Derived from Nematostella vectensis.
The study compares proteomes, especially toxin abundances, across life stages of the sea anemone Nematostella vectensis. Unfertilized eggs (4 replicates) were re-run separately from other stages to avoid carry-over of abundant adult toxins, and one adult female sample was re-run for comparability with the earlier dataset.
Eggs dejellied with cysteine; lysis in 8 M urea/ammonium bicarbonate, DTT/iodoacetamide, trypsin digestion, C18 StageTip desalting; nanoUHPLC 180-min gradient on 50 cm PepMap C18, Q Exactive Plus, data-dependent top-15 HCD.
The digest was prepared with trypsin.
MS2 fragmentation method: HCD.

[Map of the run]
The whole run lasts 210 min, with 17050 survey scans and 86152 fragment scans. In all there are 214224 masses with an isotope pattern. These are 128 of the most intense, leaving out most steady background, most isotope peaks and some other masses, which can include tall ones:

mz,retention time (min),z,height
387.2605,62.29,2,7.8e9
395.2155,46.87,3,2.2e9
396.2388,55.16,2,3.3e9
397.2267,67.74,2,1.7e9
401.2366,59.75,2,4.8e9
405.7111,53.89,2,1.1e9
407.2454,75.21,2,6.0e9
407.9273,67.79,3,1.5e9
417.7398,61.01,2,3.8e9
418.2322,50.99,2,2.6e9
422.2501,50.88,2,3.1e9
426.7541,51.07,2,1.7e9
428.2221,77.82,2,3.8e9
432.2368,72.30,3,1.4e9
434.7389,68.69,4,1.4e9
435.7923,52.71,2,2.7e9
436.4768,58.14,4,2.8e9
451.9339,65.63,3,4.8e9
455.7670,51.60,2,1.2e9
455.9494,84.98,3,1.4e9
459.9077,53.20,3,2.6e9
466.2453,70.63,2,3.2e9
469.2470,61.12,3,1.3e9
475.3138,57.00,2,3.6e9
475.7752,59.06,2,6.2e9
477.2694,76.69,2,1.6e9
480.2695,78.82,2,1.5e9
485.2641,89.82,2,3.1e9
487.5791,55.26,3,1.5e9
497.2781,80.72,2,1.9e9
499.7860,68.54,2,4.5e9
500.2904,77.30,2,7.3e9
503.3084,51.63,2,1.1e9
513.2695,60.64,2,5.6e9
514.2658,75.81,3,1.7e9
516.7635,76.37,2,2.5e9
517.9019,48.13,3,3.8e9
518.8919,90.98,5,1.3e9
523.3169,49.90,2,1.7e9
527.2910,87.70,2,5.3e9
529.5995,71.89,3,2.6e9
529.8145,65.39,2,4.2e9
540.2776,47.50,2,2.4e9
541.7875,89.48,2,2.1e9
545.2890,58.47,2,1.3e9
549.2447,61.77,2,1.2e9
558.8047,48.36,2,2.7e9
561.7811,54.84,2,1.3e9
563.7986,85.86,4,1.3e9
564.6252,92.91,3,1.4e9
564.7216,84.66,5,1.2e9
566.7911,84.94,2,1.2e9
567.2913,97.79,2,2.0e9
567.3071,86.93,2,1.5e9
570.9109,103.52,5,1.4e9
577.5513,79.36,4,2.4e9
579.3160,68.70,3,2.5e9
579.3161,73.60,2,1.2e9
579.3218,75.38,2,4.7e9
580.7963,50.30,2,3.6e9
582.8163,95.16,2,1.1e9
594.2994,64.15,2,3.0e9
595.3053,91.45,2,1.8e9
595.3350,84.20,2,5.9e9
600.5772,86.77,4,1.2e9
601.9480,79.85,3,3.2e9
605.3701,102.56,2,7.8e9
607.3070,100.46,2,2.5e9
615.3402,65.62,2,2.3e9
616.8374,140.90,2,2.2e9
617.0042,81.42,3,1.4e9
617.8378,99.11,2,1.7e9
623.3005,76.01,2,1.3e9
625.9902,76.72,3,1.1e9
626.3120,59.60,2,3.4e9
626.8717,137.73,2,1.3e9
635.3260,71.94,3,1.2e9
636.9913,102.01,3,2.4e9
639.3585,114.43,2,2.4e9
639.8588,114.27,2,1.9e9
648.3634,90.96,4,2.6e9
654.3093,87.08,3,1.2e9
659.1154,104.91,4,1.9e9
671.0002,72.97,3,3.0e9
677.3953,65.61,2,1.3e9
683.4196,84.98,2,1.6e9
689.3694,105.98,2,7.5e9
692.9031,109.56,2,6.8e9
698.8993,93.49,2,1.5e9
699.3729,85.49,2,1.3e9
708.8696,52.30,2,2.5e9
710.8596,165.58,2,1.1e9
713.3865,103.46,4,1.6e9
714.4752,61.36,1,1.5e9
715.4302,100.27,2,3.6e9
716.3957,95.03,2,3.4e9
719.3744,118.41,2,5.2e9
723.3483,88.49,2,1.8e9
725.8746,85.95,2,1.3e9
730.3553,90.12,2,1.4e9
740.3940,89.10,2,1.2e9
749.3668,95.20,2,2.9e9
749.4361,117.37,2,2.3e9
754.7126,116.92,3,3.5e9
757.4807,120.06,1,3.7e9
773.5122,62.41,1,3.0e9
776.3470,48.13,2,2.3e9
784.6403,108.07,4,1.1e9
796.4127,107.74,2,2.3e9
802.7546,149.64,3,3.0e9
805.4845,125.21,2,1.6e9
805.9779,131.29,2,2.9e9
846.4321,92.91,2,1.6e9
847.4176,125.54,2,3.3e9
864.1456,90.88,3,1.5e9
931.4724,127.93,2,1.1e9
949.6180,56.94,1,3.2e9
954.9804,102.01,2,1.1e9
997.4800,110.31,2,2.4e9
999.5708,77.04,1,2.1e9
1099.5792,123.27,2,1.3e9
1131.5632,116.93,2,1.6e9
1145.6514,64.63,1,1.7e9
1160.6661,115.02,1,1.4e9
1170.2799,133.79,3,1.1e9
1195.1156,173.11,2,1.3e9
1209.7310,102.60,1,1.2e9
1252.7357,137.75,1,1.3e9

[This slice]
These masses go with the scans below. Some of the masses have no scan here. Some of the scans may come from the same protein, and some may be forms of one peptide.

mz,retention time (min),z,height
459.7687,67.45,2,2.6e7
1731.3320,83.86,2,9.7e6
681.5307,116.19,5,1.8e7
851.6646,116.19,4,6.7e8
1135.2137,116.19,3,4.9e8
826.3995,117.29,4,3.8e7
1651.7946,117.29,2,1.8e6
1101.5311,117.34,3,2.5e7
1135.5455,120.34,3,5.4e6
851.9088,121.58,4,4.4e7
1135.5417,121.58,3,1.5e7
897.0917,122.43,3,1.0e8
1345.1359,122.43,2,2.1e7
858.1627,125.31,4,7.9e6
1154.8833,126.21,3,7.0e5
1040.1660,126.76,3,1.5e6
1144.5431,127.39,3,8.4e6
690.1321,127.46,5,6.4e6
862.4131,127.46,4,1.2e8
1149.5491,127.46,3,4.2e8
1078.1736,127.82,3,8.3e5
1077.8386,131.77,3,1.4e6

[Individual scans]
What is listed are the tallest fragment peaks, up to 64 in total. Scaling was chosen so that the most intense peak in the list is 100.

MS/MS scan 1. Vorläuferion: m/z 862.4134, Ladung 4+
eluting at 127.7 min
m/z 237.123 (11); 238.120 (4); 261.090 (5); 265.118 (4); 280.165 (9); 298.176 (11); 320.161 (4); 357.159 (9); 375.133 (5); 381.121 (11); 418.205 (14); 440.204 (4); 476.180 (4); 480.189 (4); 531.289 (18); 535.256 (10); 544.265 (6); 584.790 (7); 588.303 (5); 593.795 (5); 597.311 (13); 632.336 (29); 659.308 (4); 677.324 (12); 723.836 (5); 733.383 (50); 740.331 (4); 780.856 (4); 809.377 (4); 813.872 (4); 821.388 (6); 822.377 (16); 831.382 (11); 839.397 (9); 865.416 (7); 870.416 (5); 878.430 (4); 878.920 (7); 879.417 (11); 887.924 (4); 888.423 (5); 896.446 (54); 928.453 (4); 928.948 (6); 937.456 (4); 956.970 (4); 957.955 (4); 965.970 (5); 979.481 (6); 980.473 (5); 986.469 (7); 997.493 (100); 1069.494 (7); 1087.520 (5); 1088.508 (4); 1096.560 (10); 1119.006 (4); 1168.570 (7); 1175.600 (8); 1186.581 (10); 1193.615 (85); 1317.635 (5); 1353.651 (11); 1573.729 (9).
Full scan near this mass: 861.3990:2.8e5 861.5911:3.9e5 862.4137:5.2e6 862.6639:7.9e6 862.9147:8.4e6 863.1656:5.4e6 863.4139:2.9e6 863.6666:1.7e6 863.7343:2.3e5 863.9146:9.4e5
Assignment: [Carbamyl]-TKHENSVFTVMENTLVGYC[Carbamidomethyl]PVTYTTLNER
Chance of being right: 60%
Source protein: Vitellogenin (NEMVEDRAFT_v1g205229, A7S177), if the peptide is right
Fragment assignments:
418.205: y3+
531.289: y4+
632.336: y5+
733.383: y6+
896.446: y7+
997.493: y8+
1096.560: y9+
1193.615: y10+
597.311: y10++
1353.651: y11+
677.324: y11++
1573.729: y13+
740.331: b6+
839.397: b7+
986.469: b8+
1087.520: b9+
544.265: b9++
1186.581: b10+
593.795: b10++
1317.635: b11+
659.308: b11++
723.836: b12++
780.856: b13++
831.382: b14++
887.924: b15++
937.456: b16++
965.970: b17++
878.430: y7-H2O+
879.417: y7-NH3+
979.481: y8-H2O+
980.473: y8-NH3+
1175.600: y10-H2O+
588.303: y10-H2O++
821.388: b7-H2O+
822.377: b7-NH3+
1069.494: b9-H2O+
535.256: b9-H2O++
1168.570: b10-H2O+
584.790: b10-H2O++
878.920: b15-H2O++
928.453: b16-H2O++
928.948: b16-NH3++
956.970: b17-H2O++
1119.006: b19-NH3++
237.123: TY-CO internal
261.090: ME internal
265.118: TY internal
280.165: PVT-H2O internal
298.176: PVT internal
320.161: VGY internal
357.159: C[Carbamidomethyl]PV internal
375.133: MEN internal
381.121: GYC[Carbamidomethyl] internal
476.180: MENT internal
480.189: VGYC[Carbamidomethyl] internal
888.423: b15++ isotope

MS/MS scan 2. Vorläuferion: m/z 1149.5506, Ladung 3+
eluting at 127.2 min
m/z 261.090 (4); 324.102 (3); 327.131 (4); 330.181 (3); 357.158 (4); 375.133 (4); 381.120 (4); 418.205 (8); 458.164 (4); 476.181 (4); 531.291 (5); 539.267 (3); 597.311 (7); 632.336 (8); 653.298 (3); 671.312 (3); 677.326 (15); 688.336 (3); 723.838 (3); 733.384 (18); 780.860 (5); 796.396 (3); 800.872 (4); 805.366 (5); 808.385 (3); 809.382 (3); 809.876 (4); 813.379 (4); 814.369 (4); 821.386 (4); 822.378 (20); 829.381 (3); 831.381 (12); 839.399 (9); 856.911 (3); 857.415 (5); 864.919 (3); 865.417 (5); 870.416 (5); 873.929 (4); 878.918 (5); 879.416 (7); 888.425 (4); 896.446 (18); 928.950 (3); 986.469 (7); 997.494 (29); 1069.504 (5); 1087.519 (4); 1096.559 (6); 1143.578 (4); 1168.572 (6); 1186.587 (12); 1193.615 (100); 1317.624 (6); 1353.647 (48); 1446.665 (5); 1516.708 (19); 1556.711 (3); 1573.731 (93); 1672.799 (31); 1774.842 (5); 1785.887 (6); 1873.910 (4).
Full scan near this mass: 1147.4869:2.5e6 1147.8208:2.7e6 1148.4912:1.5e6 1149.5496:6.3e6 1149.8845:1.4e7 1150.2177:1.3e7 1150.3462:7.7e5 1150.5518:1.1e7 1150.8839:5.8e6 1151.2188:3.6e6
Assignment: TK[Carbamyl]HENSVFTVMENTLVGYC[Carbamidomethyl]PVTYTTLNER
Chance of being right: 80%
Also possible: [Carbamyl]-TKHENSVFTVMENTLVGYC[Carbamidomethyl]PVTYTTLNER, 5%
Source protein: Vitellogenin (NEMVEDRAFT_v1g205229, A7S177)
Fragment assignments, assuming the first:
418.205: y3+
531.291: y4+
632.336: y5+
733.384: y6+
896.446: y7+
997.494: y8+
1096.559: y9+
1193.615: y10+
597.311: y10++
1353.647: y11+
677.326: y11++
1516.708: y12+
1573.731: y13+
1672.799: y14+
1785.887: y15+
653.298: b5+
839.399: b7+
986.469: b8+
1087.519: b9+
1186.587: b10+
1317.624: b11+
1446.665: b12+
723.838: b12++
780.860: b13++
831.381: b14++
1774.842: b15+
1873.910: b16+
879.416: y7-NH3+
1556.711: y13-NH3+
821.386: b7-H2O+
822.378: b7-NH3+
1069.504: b9-H2O+
1168.572: b10-H2O+
878.918: b15-H2O++
928.950: b16-NH3++
261.090: ME internal
324.102: YC[Carbamidomethyl] internal
357.158: C[Carbamidomethyl]PV internal
375.133: MEN internal
381.120: GYC[Carbamidomethyl] internal
476.181: MENT internal

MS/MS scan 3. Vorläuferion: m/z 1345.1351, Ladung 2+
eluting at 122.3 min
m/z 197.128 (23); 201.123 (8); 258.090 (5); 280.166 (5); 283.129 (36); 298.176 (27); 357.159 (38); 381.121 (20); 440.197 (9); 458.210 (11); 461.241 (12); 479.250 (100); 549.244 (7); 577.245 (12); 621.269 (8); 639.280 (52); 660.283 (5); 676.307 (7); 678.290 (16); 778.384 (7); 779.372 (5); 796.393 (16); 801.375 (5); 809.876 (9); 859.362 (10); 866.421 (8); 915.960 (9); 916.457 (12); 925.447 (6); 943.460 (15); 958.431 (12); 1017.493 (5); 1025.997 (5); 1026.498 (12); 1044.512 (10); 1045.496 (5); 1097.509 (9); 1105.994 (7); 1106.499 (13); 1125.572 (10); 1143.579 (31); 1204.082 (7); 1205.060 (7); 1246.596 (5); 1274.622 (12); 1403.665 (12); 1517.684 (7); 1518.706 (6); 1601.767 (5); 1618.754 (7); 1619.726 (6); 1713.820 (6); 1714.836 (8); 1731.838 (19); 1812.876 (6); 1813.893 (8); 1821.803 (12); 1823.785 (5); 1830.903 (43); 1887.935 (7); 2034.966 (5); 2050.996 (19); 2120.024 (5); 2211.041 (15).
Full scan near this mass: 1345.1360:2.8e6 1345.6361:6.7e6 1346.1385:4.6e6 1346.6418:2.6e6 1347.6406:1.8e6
Assignment: TKHENSVFTVMENTLVGYC[Carbamidomethyl]PVTY
Chance of being right: 99%
Source protein: Vitellogenin (NEMVEDRAFT_v1g205229, A7S177)
Fragment assignments:
283.129: y2+
479.250: y4+
639.280: y5+
859.362: y7+
958.431: y8+
796.393: b7+
943.460: b8+
1044.512: b9+
1143.579: b10+
1274.622: b11+
1403.665: b12+
1517.684: b13+
1618.754: b14+
809.876: b14++
1731.838: b15+
866.421: b15++
1830.903: b16+
915.960: b16++
1887.935: b17+
2050.996: b18+
1025.997: b18++
2211.041: b19+
1204.082: b21++
461.241: y4-H2O+
621.269: y5-H2O+
778.384: b7-H2O+
779.372: b7-NH3+
925.447: b8-H2O+
1026.498: b9-H2O+
1125.572: b10-H2O+
801.375: b14-NH3++
1713.820: b15-H2O+
1812.876: b16-H2O+
1813.893: b16-NH3+
1017.493: b18-NH3++
1097.509: b19-NH3++
197.128: PV internal
201.123: TV internal
258.090: C[Carbamidomethyl]P internal
280.166: PVT-H2O internal
298.176: PVT internal
357.159: C[Carbamidomethyl]PV internal
381.121: GYC[Carbamidomethyl] internal
458.210: C[Carbamidomethyl]PVT internal
916.457: b16++ isotope
1714.836: b15-H2O+ isotope

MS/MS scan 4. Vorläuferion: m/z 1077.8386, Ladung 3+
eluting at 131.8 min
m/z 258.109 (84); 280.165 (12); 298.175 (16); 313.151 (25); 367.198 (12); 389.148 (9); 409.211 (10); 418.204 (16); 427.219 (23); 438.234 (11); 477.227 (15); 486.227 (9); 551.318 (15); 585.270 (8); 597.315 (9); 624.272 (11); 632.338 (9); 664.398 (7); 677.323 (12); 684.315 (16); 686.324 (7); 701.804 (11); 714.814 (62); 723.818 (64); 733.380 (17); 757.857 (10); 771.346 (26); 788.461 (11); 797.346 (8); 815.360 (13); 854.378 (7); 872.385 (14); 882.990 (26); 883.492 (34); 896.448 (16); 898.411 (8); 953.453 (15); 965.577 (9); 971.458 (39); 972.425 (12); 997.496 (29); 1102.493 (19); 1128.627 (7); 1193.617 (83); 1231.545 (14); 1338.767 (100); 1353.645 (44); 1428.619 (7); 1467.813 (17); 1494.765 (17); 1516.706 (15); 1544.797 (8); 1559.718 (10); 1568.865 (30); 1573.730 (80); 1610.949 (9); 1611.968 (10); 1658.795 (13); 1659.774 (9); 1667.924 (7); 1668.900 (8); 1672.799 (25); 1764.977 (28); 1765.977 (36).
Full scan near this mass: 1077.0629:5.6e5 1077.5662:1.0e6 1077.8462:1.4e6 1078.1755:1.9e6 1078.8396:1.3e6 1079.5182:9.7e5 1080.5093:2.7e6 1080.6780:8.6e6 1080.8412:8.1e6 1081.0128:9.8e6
Assignment: H[Carbamidomethyl]ENSVFTVMENTLVGYC[Carbamidomethyl]PVTYTTLNER
Chance of being right: 55%
Also possible: HE[Carbamidomethyl]NSVFTVMENTLVGYC[Carbamidomethyl]PVTYTTLNER, 10%; [Carbamidomethyl]-HENSVFTVMENTLVGYC[Carbamidomethyl]PVTYTTLNER, 5%
Source protein: Vitellogenin (NEMVEDRAFT_v1g205229, A7S177), if the peptide is right
Fragment assignments, assuming the first:
418.204: y3+
632.338: y5+
733.380: y6+
367.198: y6++
896.448: y7+
997.496: y8+
1193.617: y10+
597.315: y10++
1353.645: y11+
677.323: y11++
1516.706: y12+
1573.730: y13+
1672.799: y14+
624.272: b5+
771.346: b6+
872.385: b7+
971.458: b8+
486.227: b8++
1102.493: b9+
1231.545: b10+
723.818: b12++
1559.718: b13+
1658.795: b14+
854.378: b7-H2O+
953.453: b8-H2O+
477.227: b8-H2O++
1428.619: b12-H2O+
714.814: b12-H2O++
280.165: PVT-H2O internal
298.175: PVT internal

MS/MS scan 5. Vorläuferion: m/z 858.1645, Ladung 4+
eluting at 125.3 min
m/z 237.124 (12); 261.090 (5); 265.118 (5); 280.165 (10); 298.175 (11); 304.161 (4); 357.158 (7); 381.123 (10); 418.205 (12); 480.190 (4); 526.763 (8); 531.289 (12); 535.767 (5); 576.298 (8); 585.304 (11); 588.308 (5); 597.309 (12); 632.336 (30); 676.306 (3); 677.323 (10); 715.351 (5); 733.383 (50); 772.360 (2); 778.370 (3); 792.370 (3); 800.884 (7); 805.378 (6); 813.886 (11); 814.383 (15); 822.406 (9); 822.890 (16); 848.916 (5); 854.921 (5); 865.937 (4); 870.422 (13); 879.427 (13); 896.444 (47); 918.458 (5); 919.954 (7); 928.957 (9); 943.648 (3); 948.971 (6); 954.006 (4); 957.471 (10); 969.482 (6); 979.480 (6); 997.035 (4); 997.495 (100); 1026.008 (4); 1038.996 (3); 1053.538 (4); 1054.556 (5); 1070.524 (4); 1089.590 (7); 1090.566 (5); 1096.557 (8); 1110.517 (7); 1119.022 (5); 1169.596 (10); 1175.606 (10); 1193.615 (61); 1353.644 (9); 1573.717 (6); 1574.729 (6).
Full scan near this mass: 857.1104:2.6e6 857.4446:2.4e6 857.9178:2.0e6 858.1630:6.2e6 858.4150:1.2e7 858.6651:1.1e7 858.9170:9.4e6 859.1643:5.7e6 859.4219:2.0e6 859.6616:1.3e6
Assignment: [Delta:H(2)C(2)]-TKHENSVFTVMENTLVGYC[Carbamidomethyl]PVTYTTLNER
Chance of being right: 45%
Source protein: Vitellogenin (NEMVEDRAFT_v1g205229, A7S177), if the peptide is right
Fragment assignments:
304.161: y2+
418.205: y3+
531.289: y4+
632.336: y5+
733.383: y6+
896.444: y7+
997.495: y8+
1096.557: y9+
1193.615: y10+
597.309: y10++
1353.644: y11+
677.323: y11++
1573.717: y13+
822.406: b7+
969.482: b8+
1070.524: b9+
535.767: b9++
1169.596: b10+
585.304: b10++
715.351: b12++
772.360: b13++
822.890: b14++
879.427: b15++
928.957: b16++
957.471: b17++
1038.996: b18++
1119.022: b19++
979.480: y8-H2O+
1175.606: y10-H2O+
588.308: y10-H2O++
778.370: y13-H2O++
805.378: b7-NH3+
526.763: b9-H2O++
576.298: b10-H2O++
813.886: b14-H2O++
814.383: b14-NH3++
870.422: b15-H2O++
919.954: b16-H2O++
948.971: b17-NH3++
1110.517: b19-NH3++
237.124: TY-CO internal
261.090: ME internal
265.118: TY internal
280.165: PVT-H2O internal
298.175: PVT internal
357.158: C[Carbamidomethyl]PV internal
381.123: GYC[Carbamidomethyl] internal
480.190: VGYC[Carbamidomethyl] internal
1574.729: y13+ isotope

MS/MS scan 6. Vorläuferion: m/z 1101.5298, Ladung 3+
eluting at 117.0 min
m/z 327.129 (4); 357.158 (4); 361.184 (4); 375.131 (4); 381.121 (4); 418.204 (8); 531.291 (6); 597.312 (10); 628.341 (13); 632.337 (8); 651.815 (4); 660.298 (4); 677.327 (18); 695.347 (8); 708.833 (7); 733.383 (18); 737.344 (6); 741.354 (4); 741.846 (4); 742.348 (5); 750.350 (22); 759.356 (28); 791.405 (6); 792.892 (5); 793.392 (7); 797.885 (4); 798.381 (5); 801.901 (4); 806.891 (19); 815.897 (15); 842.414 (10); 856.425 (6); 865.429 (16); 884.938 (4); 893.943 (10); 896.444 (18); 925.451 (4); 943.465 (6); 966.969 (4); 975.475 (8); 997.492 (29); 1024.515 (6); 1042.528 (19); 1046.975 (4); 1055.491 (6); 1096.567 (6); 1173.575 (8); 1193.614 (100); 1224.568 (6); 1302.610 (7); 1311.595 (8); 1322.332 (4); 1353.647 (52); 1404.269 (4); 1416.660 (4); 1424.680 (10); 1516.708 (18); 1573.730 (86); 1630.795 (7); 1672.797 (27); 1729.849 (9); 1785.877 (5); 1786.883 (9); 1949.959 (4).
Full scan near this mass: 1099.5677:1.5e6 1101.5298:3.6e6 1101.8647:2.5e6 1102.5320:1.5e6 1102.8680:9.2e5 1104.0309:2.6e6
Assignment: KHENSVFTVMENTLVGYC[Carbamidomethyl]PVTYTTLNER
Chance of being right: 99%
Source protein: Vitellogenin (NEMVEDRAFT_v1g205229, A7S177)
Fragment assignments:
418.204: y3+
531.291: y4+
632.337: y5+
733.383: y6+
896.444: y7+
997.492: y8+
1096.567: y9+
1193.614: y10+
597.312: y10++
1353.647: y11+
677.327: y11++
1516.708: y12+
1573.730: y13+
1672.797: y14+
1785.877: y15+
695.347: b6+
842.414: b7+
943.465: b8+
1042.528: b9+
1173.575: b10+
1302.610: b11+
651.815: b11++
1416.660: b12+
708.833: b12++
759.356: b13++
1630.795: b14+
815.897: b14++
1729.849: b15+
865.429: b15++
1786.883: b16+
893.943: b16++
1949.959: b17+
975.475: b17++
1055.491: b18++
925.451: b8-H2O+
1024.515: b9-H2O+
750.350: b13-H2O++
806.891: b14-H2O++
856.425: b15-H2O++
884.938: b16-H2O++
966.969: b17-NH3++
1046.975: b18-NH3++
357.158: C[Carbamidomethyl]PV internal
375.131: MEN internal
381.121: GYC[Carbamidomethyl] internal

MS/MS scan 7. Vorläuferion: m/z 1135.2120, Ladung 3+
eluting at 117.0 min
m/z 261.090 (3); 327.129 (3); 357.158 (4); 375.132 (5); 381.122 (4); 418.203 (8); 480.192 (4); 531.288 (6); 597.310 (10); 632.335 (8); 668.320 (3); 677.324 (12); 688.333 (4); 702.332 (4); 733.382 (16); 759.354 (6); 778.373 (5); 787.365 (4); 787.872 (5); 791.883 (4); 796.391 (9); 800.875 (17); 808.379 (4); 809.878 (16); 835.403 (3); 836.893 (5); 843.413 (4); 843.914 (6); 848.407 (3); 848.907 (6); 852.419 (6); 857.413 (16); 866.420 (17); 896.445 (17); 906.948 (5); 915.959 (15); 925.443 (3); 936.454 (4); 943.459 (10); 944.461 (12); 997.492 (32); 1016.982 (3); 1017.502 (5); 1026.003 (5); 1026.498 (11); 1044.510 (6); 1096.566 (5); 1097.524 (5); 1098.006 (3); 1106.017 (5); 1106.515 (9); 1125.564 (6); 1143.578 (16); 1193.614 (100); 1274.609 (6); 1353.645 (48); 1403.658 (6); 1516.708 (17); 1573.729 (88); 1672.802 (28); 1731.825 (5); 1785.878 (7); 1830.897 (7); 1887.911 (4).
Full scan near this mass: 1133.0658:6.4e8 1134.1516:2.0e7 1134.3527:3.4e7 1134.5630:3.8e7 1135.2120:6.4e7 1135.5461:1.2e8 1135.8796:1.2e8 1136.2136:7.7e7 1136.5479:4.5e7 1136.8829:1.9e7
Relative to scan 6, this peptide measures about 101.05 Da heavier. Recurring here: that scan's y10+, y10++, y11+, y11++, y12+, y13+, y14+ and y15+. Moved by the same mass: that scan's b6+ to 796.391 (b7+ here), b7+ to 943.459 (b8+ here), b8+ to 1044.510 (b9+ here), b9+ to 1143.578 (b10+ here), b10+ to 1274.609 (b11+ here).
Assignment: TKHENSVFTVMENTLVGYC[Carbamidomethyl]PVTYTTLNER
Chance of being right: 99%
Source protein: Vitellogenin (NEMVEDRAFT_v1g205229, A7S177)
Fragment assignments:
418.203: y3+
531.288: y4+
632.335: y5+
733.382: y6+
896.445: y7+
997.492: y8+
1096.566: y9+
1193.614: y10+
597.310: y10++
1353.645: y11+
677.324: y11++
1516.708: y12+
1573.729: y13+
787.365: y13++
1672.802: y14+
836.893: y14++
1785.878: y15+
796.391: b7+
943.459: b8+
1044.510: b9+
1143.578: b10+
1274.609: b11+
1403.658: b12+
702.332: b12++
759.354: b13++
809.878: b14++
1731.825: b15+
866.420: b15++
1830.897: b16+
915.959: b16++
1887.911: b17+
944.461: b17++
1026.003: b18++
1106.017: b19++
668.320: y11-H2O++
925.443: b8-H2O+
1026.498: b9-H2O+
1125.564: b10-H2O+
800.875: b14-H2O++
857.413: b15-H2O++
906.948: b16-H2O++
1016.982: b18-H2O++
261.090: ME internal
357.158: C[Carbamidomethyl]PV internal
375.132: MEN internal
381.122: GYC[Carbamidomethyl] internal
480.192: VGYC[Carbamidomethyl] internal
787.872: y13++ isotope
1106.515: b19++ isotope

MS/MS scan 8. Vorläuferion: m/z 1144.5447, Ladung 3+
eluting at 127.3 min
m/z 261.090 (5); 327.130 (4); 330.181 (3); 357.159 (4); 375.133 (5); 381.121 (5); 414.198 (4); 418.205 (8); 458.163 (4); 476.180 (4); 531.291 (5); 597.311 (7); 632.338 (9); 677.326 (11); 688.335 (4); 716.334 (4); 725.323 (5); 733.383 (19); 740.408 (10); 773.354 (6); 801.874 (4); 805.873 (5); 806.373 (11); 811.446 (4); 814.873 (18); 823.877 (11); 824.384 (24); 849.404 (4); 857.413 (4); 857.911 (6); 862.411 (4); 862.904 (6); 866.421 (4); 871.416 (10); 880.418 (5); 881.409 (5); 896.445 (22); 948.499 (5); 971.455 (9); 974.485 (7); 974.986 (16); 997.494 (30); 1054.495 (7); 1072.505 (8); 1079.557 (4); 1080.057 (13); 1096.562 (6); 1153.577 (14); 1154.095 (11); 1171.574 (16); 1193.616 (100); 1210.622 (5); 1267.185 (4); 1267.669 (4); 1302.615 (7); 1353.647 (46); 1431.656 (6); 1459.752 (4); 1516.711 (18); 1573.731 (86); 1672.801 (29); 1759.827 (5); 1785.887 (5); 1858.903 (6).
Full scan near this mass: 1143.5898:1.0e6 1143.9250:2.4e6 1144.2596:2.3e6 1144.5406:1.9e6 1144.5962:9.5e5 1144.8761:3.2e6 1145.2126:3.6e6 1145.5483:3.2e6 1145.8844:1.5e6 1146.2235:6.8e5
Relative to scan 7, the neutral mass is about 28.00 Da heavier. Recurring here: that scan's y10+, y10++, y11+, y11++, y12+, y13+, y14+ and y15+. Moved by the same mass: that scan's b7+ to 824.384, b8+ to 971.455, b9+ to 1072.505, b10+ to 1171.574, b11+ to 1302.615.
Assignment: TK[Formyl]HENSVFTVMENTLVGYC[Carbamidomethyl]PVTYTTLNER
Chance of being right: 85%
Source protein: Vitellogenin (NEMVEDRAFT_v1g205229, A7S177)
Fragment assignments:
418.205: y3+
531.291: y4+
632.338: y5+
733.383: y6+
896.445: y7+
997.494: y8+
1096.562: y9+
1193.616: y10+
597.311: y10++
1353.647: y11+
677.326: y11++
1516.711: y12+
1573.731: y13+
1672.801: y14+
1785.887: y15+
725.323: b6+
824.384: b7+
971.455: b8+
1072.505: b9+
1171.574: b10+
1302.615: b11+
1431.656: b12+
716.334: b12++
773.354: b13++
823.877: b14++
1759.827: b15+
880.418: b15++
1858.903: b16+
806.373: b7-H2O+
1054.495: b9-H2O+
814.873: b14-H2O++
871.416: b15-H2O++
261.090: ME internal
357.159: C[Carbamidomethyl]PV internal
375.133: MEN internal
381.121: GYC[Carbamidomethyl] internal
476.180: MENT internal

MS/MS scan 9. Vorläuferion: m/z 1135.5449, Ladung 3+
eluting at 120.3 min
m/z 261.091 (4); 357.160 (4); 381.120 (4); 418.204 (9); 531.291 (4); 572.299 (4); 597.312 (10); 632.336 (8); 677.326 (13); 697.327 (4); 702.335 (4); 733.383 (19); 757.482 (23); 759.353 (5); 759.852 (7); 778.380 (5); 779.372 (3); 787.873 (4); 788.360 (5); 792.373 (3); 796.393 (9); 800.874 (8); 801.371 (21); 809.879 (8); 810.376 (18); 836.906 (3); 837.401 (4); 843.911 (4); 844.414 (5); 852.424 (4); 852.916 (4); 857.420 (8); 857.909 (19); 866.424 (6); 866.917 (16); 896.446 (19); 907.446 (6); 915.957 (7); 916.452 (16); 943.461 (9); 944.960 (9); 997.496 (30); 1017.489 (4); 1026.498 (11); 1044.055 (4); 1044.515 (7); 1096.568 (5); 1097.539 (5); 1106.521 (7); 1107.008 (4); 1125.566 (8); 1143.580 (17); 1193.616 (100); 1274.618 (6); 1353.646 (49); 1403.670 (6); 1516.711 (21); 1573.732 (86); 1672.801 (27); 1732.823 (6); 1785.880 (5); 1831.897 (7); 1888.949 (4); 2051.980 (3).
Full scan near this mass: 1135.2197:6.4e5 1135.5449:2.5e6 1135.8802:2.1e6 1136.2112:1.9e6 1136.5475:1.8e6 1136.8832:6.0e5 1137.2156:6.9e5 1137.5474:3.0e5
Against scan 7, the neutral mass is about 1.00 Da heavier. The peaks in common include scan 7's y10++, y11+, y11++, y12+, y13+, y14+, y14++ and y15+. Shifted by that mass, divided by the ion's charge: that scan's b13++ to 759.852, b14++ to 810.376, b15+ to 1732.823, b15++ to 866.917, b16+ to 1831.897.
Assignment: TKHENSVFTVMEN[Deamidated]TLVGYC[Carbamidomethyl]PVTYTTLNER
Chance of being right: 95%
Source protein: Vitellogenin (NEMVEDRAFT_v1g205229, A7S177)
Fragment assignments:
418.204: y3+
531.291: y4+
632.336: y5+
733.383: y6+
896.446: y7+
997.496: y8+
1096.568: y9+
1193.616: y10+
597.312: y10++
1353.646: y11+
677.326: y11++
1516.711: y12+
1573.732: y13+
1672.801: y14+
836.906: y14++
1785.880: y15+
697.327: b6+
796.393: b7+
943.461: b8+
1044.515: b9+
1143.580: b10+
572.299: b10++
1274.618: b11+
1403.670: b12+
702.335: b12++
759.852: b13++
810.376: b14++
1732.823: b15+
866.917: b15++
1831.897: b16+
916.452: b16++
944.960: b17++
2051.980: b18+
1026.498: b18++
1106.521: b19++
778.380: b7-H2O+
779.372: b7-NH3+
1125.566: b10-H2O+
801.371: b14-H2O++
857.909: b15-H2O++
907.446: b16-H2O++
1017.489: b18-H2O++
261.091: ME internal
357.160: C[Carbamidomethyl]PV internal
837.401: y14++ isotope

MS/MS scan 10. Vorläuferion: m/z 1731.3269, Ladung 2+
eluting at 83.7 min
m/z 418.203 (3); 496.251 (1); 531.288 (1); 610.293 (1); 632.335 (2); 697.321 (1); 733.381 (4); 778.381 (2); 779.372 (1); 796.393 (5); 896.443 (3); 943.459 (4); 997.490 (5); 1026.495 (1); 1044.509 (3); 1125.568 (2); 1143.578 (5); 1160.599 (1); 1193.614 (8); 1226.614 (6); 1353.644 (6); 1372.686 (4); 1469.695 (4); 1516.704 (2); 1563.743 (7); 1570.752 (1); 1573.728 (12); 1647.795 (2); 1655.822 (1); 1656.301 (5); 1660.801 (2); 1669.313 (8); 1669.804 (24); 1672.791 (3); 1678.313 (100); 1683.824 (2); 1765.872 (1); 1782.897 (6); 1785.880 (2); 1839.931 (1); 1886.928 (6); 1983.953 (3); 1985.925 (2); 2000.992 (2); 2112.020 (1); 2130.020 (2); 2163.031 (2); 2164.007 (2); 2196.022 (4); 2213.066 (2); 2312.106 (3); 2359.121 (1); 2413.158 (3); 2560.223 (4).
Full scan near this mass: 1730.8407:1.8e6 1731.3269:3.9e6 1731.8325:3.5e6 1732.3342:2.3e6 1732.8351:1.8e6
Assignment: HENSVFTVMENTLVGYC[Carbamidomethyl]PVTYTTLNERER with an M+2 precursor
Chance of being right: 55%
Source protein: Vitellogenin (NEMVEDRAFT_v1g205229, A7S177), if the peptide is right
Fragment assignments:
1143.578: y19++
896.443: b8-H2O+

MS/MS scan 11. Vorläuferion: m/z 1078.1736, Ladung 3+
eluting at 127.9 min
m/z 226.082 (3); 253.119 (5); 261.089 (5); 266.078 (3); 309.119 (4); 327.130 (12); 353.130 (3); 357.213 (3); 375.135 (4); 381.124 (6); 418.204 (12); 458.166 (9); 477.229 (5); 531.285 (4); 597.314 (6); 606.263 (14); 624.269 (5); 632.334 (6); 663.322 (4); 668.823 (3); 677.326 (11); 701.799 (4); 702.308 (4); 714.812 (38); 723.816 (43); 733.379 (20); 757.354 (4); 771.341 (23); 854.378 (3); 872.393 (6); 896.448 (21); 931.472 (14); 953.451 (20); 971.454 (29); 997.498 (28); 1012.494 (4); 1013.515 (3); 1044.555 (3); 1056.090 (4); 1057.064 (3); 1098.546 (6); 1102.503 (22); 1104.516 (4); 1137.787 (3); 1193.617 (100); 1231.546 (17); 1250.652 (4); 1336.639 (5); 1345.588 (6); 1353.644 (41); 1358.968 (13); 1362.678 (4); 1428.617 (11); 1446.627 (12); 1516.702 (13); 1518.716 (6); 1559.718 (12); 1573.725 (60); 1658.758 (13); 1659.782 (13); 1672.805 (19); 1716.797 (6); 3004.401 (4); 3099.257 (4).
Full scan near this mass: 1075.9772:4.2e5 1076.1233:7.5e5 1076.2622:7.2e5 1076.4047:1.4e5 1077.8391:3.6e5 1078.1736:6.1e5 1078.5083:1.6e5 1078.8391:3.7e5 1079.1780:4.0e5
Assignment: [Acetyl]-HENSVFTVM[Oxidation]ENTLVGYC[Carbamidomethyl]PVTYTTLNER
Chance of being right: 30%
Source protein: Vitellogenin (NEMVEDRAFT_v1g205229, A7S177), if the peptide is right
Fragment assignments:
418.204: y3+
531.285: y4+
632.334: y5+
733.379: y6+
896.448: y7+
997.498: y8+
1193.617: y10+
597.314: y10++
1353.644: y11+
677.326: y11++
1516.702: y12+
1573.725: y13+
1672.805: y14+
309.119: b2+
1659.782: b14+
1716.797: b15+
1336.639: y11-NH3+
668.823: y11-NH3++
1518.716: y26-NH3++
381.124: GYC[Carbamidomethyl] internal

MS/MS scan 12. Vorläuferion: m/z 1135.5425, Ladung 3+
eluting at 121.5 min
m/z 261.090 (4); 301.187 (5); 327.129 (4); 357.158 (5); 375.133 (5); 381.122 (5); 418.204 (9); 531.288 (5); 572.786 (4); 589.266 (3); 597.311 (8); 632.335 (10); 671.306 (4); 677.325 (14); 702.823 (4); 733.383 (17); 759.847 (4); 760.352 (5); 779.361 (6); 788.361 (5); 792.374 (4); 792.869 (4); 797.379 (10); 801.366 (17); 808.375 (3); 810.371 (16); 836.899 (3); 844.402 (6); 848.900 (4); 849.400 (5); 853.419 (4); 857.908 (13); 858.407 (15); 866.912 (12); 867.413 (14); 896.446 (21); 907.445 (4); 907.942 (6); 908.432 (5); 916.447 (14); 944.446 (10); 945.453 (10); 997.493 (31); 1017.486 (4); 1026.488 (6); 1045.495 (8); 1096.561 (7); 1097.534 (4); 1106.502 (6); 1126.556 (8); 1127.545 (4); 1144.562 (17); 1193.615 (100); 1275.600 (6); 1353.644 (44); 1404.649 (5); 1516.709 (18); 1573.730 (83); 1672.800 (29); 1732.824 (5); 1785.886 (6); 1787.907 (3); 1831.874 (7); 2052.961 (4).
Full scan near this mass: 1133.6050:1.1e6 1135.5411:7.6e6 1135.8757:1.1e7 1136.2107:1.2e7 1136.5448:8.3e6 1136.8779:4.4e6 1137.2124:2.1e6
The same precursor as scan 9. A modification may sit on another residue here, which would move the fragments between the two sites. The peaks in common include scan 9's y10++, y11+, y11++, y12+, y13+, y14+, y14++ and y15+.
Assignment: TKHEN[Deamidated]SVFTVMENTLVGYC[Carbamidomethyl]PVTYTTLNER
Chance of being right: 90%
Source protein: Vitellogenin (NEMVEDRAFT_v1g205229, A7S177)
Fragment assignments:
418.204: y3+
531.288: y4+
632.335: y5+
733.383: y6+
896.446: y7+
997.493: y8+
1096.561: y9+
1193.615: y10+
597.311: y10++
1353.644: y11+
677.325: y11++
1516.709: y12+
1573.730: y13+
1672.800: y14+
836.899: y14++
1785.886: y15+
797.379: b7+
944.446: b8+
1045.495: b9+
1144.562: b10+
572.786: b10++
1275.600: b11+
1404.649: b12+
702.823: b12++
759.847: b13++
810.371: b14++
1732.824: b15+
866.912: b15++
1831.874: b16+
916.447: b16++
1026.488: b18++
1106.502: b19++
779.361: b7-H2O+
1126.556: b10-H2O+
1127.545: b10-NH3+
801.366: b14-H2O++
857.908: b15-H2O++
858.407: b15-NH3++
907.445: b16-H2O++
907.942: b16-NH3++
1017.486: b18-H2O++
261.090: ME internal
357.158: C[Carbamidomethyl]PV internal
375.133: MEN internal
381.122: GYC[Carbamidomethyl] internal
760.352: b13++ isotope
867.413: b15++ isotope
945.453: b8+ isotope

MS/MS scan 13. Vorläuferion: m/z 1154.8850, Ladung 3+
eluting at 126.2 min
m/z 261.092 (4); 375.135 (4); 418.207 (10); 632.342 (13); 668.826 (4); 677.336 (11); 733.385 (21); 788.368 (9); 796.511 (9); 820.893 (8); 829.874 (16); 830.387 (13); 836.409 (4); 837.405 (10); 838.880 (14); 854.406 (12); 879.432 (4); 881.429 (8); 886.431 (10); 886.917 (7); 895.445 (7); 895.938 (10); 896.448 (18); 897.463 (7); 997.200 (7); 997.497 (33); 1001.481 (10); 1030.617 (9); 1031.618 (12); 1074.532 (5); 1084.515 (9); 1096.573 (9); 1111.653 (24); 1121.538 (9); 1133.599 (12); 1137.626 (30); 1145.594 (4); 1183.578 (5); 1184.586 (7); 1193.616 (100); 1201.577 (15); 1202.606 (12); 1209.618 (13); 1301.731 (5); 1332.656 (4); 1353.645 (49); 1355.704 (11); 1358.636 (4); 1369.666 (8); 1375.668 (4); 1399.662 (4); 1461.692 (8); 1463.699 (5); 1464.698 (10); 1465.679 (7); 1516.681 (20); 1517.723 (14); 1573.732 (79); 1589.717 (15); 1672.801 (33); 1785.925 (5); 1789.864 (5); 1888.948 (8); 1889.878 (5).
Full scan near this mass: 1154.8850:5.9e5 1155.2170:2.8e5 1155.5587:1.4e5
Assignment: unidentified

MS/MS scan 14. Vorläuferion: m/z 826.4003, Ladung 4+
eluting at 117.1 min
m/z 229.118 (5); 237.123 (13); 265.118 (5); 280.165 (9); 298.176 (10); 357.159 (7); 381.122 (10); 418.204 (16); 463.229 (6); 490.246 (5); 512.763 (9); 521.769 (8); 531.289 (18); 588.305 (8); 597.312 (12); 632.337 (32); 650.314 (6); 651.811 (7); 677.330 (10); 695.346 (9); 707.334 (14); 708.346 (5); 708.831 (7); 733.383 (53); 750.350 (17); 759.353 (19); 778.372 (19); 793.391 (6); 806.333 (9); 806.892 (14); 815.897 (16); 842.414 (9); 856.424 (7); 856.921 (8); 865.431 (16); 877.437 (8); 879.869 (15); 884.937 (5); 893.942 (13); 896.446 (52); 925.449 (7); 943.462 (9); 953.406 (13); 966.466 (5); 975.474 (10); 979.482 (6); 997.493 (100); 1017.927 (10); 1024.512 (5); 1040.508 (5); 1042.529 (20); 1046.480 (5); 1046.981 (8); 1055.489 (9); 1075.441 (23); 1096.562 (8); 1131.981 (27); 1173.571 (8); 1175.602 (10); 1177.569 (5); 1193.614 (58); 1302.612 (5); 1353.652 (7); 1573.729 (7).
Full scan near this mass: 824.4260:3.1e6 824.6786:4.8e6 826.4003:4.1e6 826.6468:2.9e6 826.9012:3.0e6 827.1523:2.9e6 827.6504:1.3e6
Same neutral mass as scan 6, at another charge and at about the same time. Recurring here: that scan's y7+, y8+, y9+, y10+, y10++, y11+, y11++ and y13+.
Assignment: KHENSVFTVMENTLVGYC[Carbamidomethyl]PVTYTTLNER
Chance of being right: 99%
Source protein: Vitellogenin (NEMVEDRAFT_v1g205229, A7S177)
Fragment assignments:
418.204: y3+
531.289: y4+
632.337: y5+
733.383: y6+
896.446: y7+
997.493: y8+
1096.562: y9+
1193.614: y10+
597.312: y10++
1353.652: y11+
677.330: y11++
1573.729: y13+
695.346: b6+
842.414: b7+
943.462: b8+
1042.529: b9+
521.769: b9++
1173.571: b10+
1302.612: b11+
651.811: b11++
708.831: b12++
759.353: b13++
815.897: b14++
865.431: b15++
893.942: b16++
975.474: b17++
1055.489: b18++
979.482: y8-H2O+
490.246: y8-H2O++
1175.602: y10-H2O+
588.305: y10-H2O++
925.449: b8-H2O+
463.229: b8-H2O++
1024.512: b9-H2O+
512.763: b9-H2O++
750.350: b13-H2O++
806.892: b14-H2O++
856.424: b15-H2O++
856.921: b15-NH3++
884.937: b16-H2O++
966.466: b17-H2O++
1046.480: b18-H2O++
1046.981: b18-NH3++
237.123: TY-CO internal
265.118: TY internal
280.165: PVT-H2O internal
298.176: PVT internal
357.159: C[Carbamidomethyl]PV internal
381.122: GYC[Carbamidomethyl] internal

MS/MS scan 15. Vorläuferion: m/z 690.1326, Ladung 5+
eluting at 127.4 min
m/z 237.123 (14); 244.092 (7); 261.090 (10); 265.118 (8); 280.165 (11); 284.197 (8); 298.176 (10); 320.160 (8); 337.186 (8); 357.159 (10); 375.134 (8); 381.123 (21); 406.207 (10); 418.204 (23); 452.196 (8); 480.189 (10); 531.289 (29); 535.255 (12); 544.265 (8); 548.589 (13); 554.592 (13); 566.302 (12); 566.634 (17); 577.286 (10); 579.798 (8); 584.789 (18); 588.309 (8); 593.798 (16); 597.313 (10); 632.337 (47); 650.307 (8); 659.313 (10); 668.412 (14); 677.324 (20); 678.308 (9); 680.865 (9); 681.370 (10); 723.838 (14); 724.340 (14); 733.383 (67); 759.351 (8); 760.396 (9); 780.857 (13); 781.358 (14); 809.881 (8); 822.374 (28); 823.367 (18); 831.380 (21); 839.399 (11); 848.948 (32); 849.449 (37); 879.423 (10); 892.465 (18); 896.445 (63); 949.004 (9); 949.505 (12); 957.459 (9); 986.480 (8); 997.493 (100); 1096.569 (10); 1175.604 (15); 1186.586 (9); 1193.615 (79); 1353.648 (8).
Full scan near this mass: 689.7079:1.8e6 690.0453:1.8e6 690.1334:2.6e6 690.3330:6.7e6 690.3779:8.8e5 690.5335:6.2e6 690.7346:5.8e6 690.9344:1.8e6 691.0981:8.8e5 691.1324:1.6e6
Relative to scan 7, the neutral mass is about 43.01 Da heavier. Shared peaks include that scan's y6+, y7+, y8+, y9+, y10+, y10++, y11+ and y11++. Moved by the same mass, divided by the ion's charge: that scan's b7+ to 839.399, b8+ to 986.480, b10+ to 1186.586, b12++ to 723.838, b13++ to 780.857.
Assignment: [Carbamyl]-TKHENSVFTVMENTLVGYC[Carbamidomethyl]PVTYTTLNER
Chance of being right: 65%
Source protein: Vitellogenin (NEMVEDRAFT_v1g205229, A7S177), if the peptide is right
Fragment assignments:
418.204: y3+
531.289: y4+
632.337: y5+
733.383: y6+
896.445: y7+
997.493: y8+
1096.569: y9+
1193.615: y10+
597.313: y10++
1353.648: y11+
677.324: y11++
839.399: b7+
986.480: b8+
544.265: b9++
1186.586: b10+
593.798: b10++
659.313: b11++
723.838: b12++
780.857: b13++
831.380: b14++
554.592: b14+++
879.423: y7-NH3+
1175.604: y10-H2O+
588.309: y10-H2O++
822.374: b7-NH3+
535.255: b9-H2O++
584.789: b10-H2O++
650.307: b11-H2O++
957.459: b17-NH3++
237.123: TY-CO internal
244.092: EN internal
261.090: ME internal
265.118: TY internal
280.165: PVT-H2O internal
298.176: PVT internal
320.160: VGY internal
357.159: C[Carbamidomethyl]PV internal
375.134: MEN internal
381.123: GYC[Carbamidomethyl] internal
480.189: VGYC[Carbamidomethyl] internal
724.340: b12++ isotope
781.358: b13++ isotope

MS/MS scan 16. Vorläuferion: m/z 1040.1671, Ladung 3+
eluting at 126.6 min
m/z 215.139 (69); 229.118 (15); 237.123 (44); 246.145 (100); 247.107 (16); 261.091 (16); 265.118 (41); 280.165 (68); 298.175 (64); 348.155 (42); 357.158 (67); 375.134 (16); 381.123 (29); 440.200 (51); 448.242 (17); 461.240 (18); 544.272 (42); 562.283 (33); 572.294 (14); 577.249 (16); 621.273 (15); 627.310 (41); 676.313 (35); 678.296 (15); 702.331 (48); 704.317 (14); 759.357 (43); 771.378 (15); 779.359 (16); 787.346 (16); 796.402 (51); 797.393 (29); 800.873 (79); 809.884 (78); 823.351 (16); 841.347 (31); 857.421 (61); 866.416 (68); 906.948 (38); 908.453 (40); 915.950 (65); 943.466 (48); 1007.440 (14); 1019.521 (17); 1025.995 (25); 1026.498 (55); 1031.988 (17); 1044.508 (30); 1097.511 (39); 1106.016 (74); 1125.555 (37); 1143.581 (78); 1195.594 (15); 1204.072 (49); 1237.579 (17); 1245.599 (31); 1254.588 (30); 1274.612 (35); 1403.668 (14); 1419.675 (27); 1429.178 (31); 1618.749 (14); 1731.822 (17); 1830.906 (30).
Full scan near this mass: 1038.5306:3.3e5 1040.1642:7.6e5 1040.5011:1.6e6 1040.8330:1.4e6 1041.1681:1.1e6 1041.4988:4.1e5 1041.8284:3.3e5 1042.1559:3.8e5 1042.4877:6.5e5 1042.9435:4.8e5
Compared with scan 7, the neutral mass is about 285.13 Da lighter. Shared peaks include scan 7's b13++, b14++, b15+, b15++, b16+, b16++, b18++ and b19++. Moved by the same mass: that scan's y6+ to 448.242 (y4+ here).
Assignment: TKHENSVFTVMENTLVGYC[Carbamidomethyl]PVTYTTLN
Chance of being right: 99%
Source protein: Vitellogenin (NEMVEDRAFT_v1g205229, A7S177)
Fragment assignments:
246.145: y2+
448.242: y4+
796.402: b7+
943.466: b8+
1044.508: b9+
1143.581: b10+
572.294: b10++
1274.612: b11+
1403.668: b12+
702.331: b12++
759.357: b13++
1618.749: b14+
809.884: b14++
1731.822: b15+
866.416: b15++
1830.906: b16+
915.950: b16++
1025.995: b18++
1106.016: b19++
1204.072: b21++
1254.588: b22++
229.118: y2-NH3+
779.359: b7-NH3+
1026.498: b9-H2O+
1125.555: b10-H2O+
800.873: b14-H2O++
857.421: b15-H2O++
906.948: b16-H2O++
1097.511: b19-NH3++
1245.599: b22-H2O++
215.139: TL internal
237.123: TY-CO internal
247.107: TY-H2O internal
261.091: ME internal
265.118: TY internal
280.165: PVT-H2O internal
298.175: PVT internal
357.158: C[Carbamidomethyl]PV internal
375.134: MEN internal
381.123: GYC[Carbamidomethyl] internal
461.240: PVTY internal
562.283: PVTYT internal

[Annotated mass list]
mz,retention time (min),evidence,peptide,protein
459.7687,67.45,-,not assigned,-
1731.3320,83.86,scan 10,HENSVFTVMENTLVGYC[Carbamidomethyl]PVTYTTLNERER with an M+2 precursor (uncertain),"Vitellogenin (A7S177), if the peptide is right"
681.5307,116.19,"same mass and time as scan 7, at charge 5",TKHENSVFTVMENTLVGYC[Carbamidomethyl]PVTYTTLNER,Vitellogenin (A7S177)
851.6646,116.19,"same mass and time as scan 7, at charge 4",TKHENSVFTVMENTLVGYC[Carbamidomethyl]PVTYTTLNER,Vitellogenin (A7S177)
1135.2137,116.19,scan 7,TKHENSVFTVMENTLVGYC[Carbamidomethyl]PVTYTTLNER,Vitellogenin (A7S177)
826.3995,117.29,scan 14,KHENSVFTVMENTLVGYC[Carbamidomethyl]PVTYTTLNER,Vitellogenin (A7S177)
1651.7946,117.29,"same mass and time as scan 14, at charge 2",KHENSVFTVMENTLVGYC[Carbamidomethyl]PVTYTTLNER,Vitellogenin (A7S177)
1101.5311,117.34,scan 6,KHENSVFTVMENTLVGYC[Carbamidomethyl]PVTYTTLNER,Vitellogenin (A7S177)
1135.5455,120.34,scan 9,TKHENSVFTVMEN[Deamidated]TLVGYC[Carbamidomethyl]PVTYTTLNER,Vitellogenin (A7S177)
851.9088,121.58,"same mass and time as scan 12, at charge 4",TKHEN[Deamidated]SVFTVMENTLVGYC[Carbamidomethyl]PVTYTTLNER,Vitellogenin (A7S177)
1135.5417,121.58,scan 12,TKHEN[Deamidated]SVFTVMENTLVGYC[Carbamidomethyl]PVTYTTLNER,Vitellogenin (A7S177)
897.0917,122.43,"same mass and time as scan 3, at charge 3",TKHENSVFTVMENTLVGYC[Carbamidomethyl]PVTY,Vitellogenin (A7S177)
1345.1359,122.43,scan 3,TKHENSVFTVMENTLVGYC[Carbamidomethyl]PVTY,Vitellogenin (A7S177)
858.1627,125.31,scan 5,[Delta:H(2)C(2)]-TKHENSVFTVMENTLVGYC[Carbamidomethyl]PVTYTTLNER (only a guess),"Vitellogenin (A7S177), if the peptide is right"
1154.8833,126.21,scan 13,not assigned,-
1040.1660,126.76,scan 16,TKHENSVFTVMENTLVGYC[Carbamidomethyl]PVTYTTLN,Vitellogenin (A7S177)
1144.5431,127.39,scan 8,TK[Formyl]HENSVFTVMENTLVGYC[Carbamidomethyl]PVTYTTLNER,Vitellogenin (A7S177)
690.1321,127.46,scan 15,[Carbamyl]-TKHENSVFTVMENTLVGYC[Carbamidomethyl]PVTYTTLNER (uncertain),"Vitellogenin (A7S177), if the peptide is right"
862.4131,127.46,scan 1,[Carbamyl]-TKHENSVFTVMENTLVGYC[Carbamidomethyl]PVTYTTLNER (uncertain),"Vitellogenin (A7S177), if the peptide is right"
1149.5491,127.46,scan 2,TK[Carbamyl]HENSVFTVMENTLVGYC[Carbamidomethyl]PVTYTTLNER (site uncertain),Vitellogenin (A7S177)
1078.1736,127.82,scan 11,[Acetyl]-HENSVFTVM[Oxidation]ENTLVGYC[Carbamidomethyl]PVTYTTLNER (only a guess),"Vitellogenin (A7S177), if the peptide is right"
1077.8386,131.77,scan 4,H[Carbamidomethyl]ENSVFTVMENTLVGYC[Carbamidomethyl]PVTYTTLNER (uncertain),"Vitellogenin (A7S177), if the peptide is right"

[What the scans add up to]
- Scans 2, 3, 6, 7, 8, 9, 12, 14 and 16: 4 peptides of Vitellogenin (NEMVEDRAFT_v1g205229, A7S177). These scans cover residues 217-245 of its 1488 residues. Scans 1, 4, 5, 10, 11 and 15 may belong here too.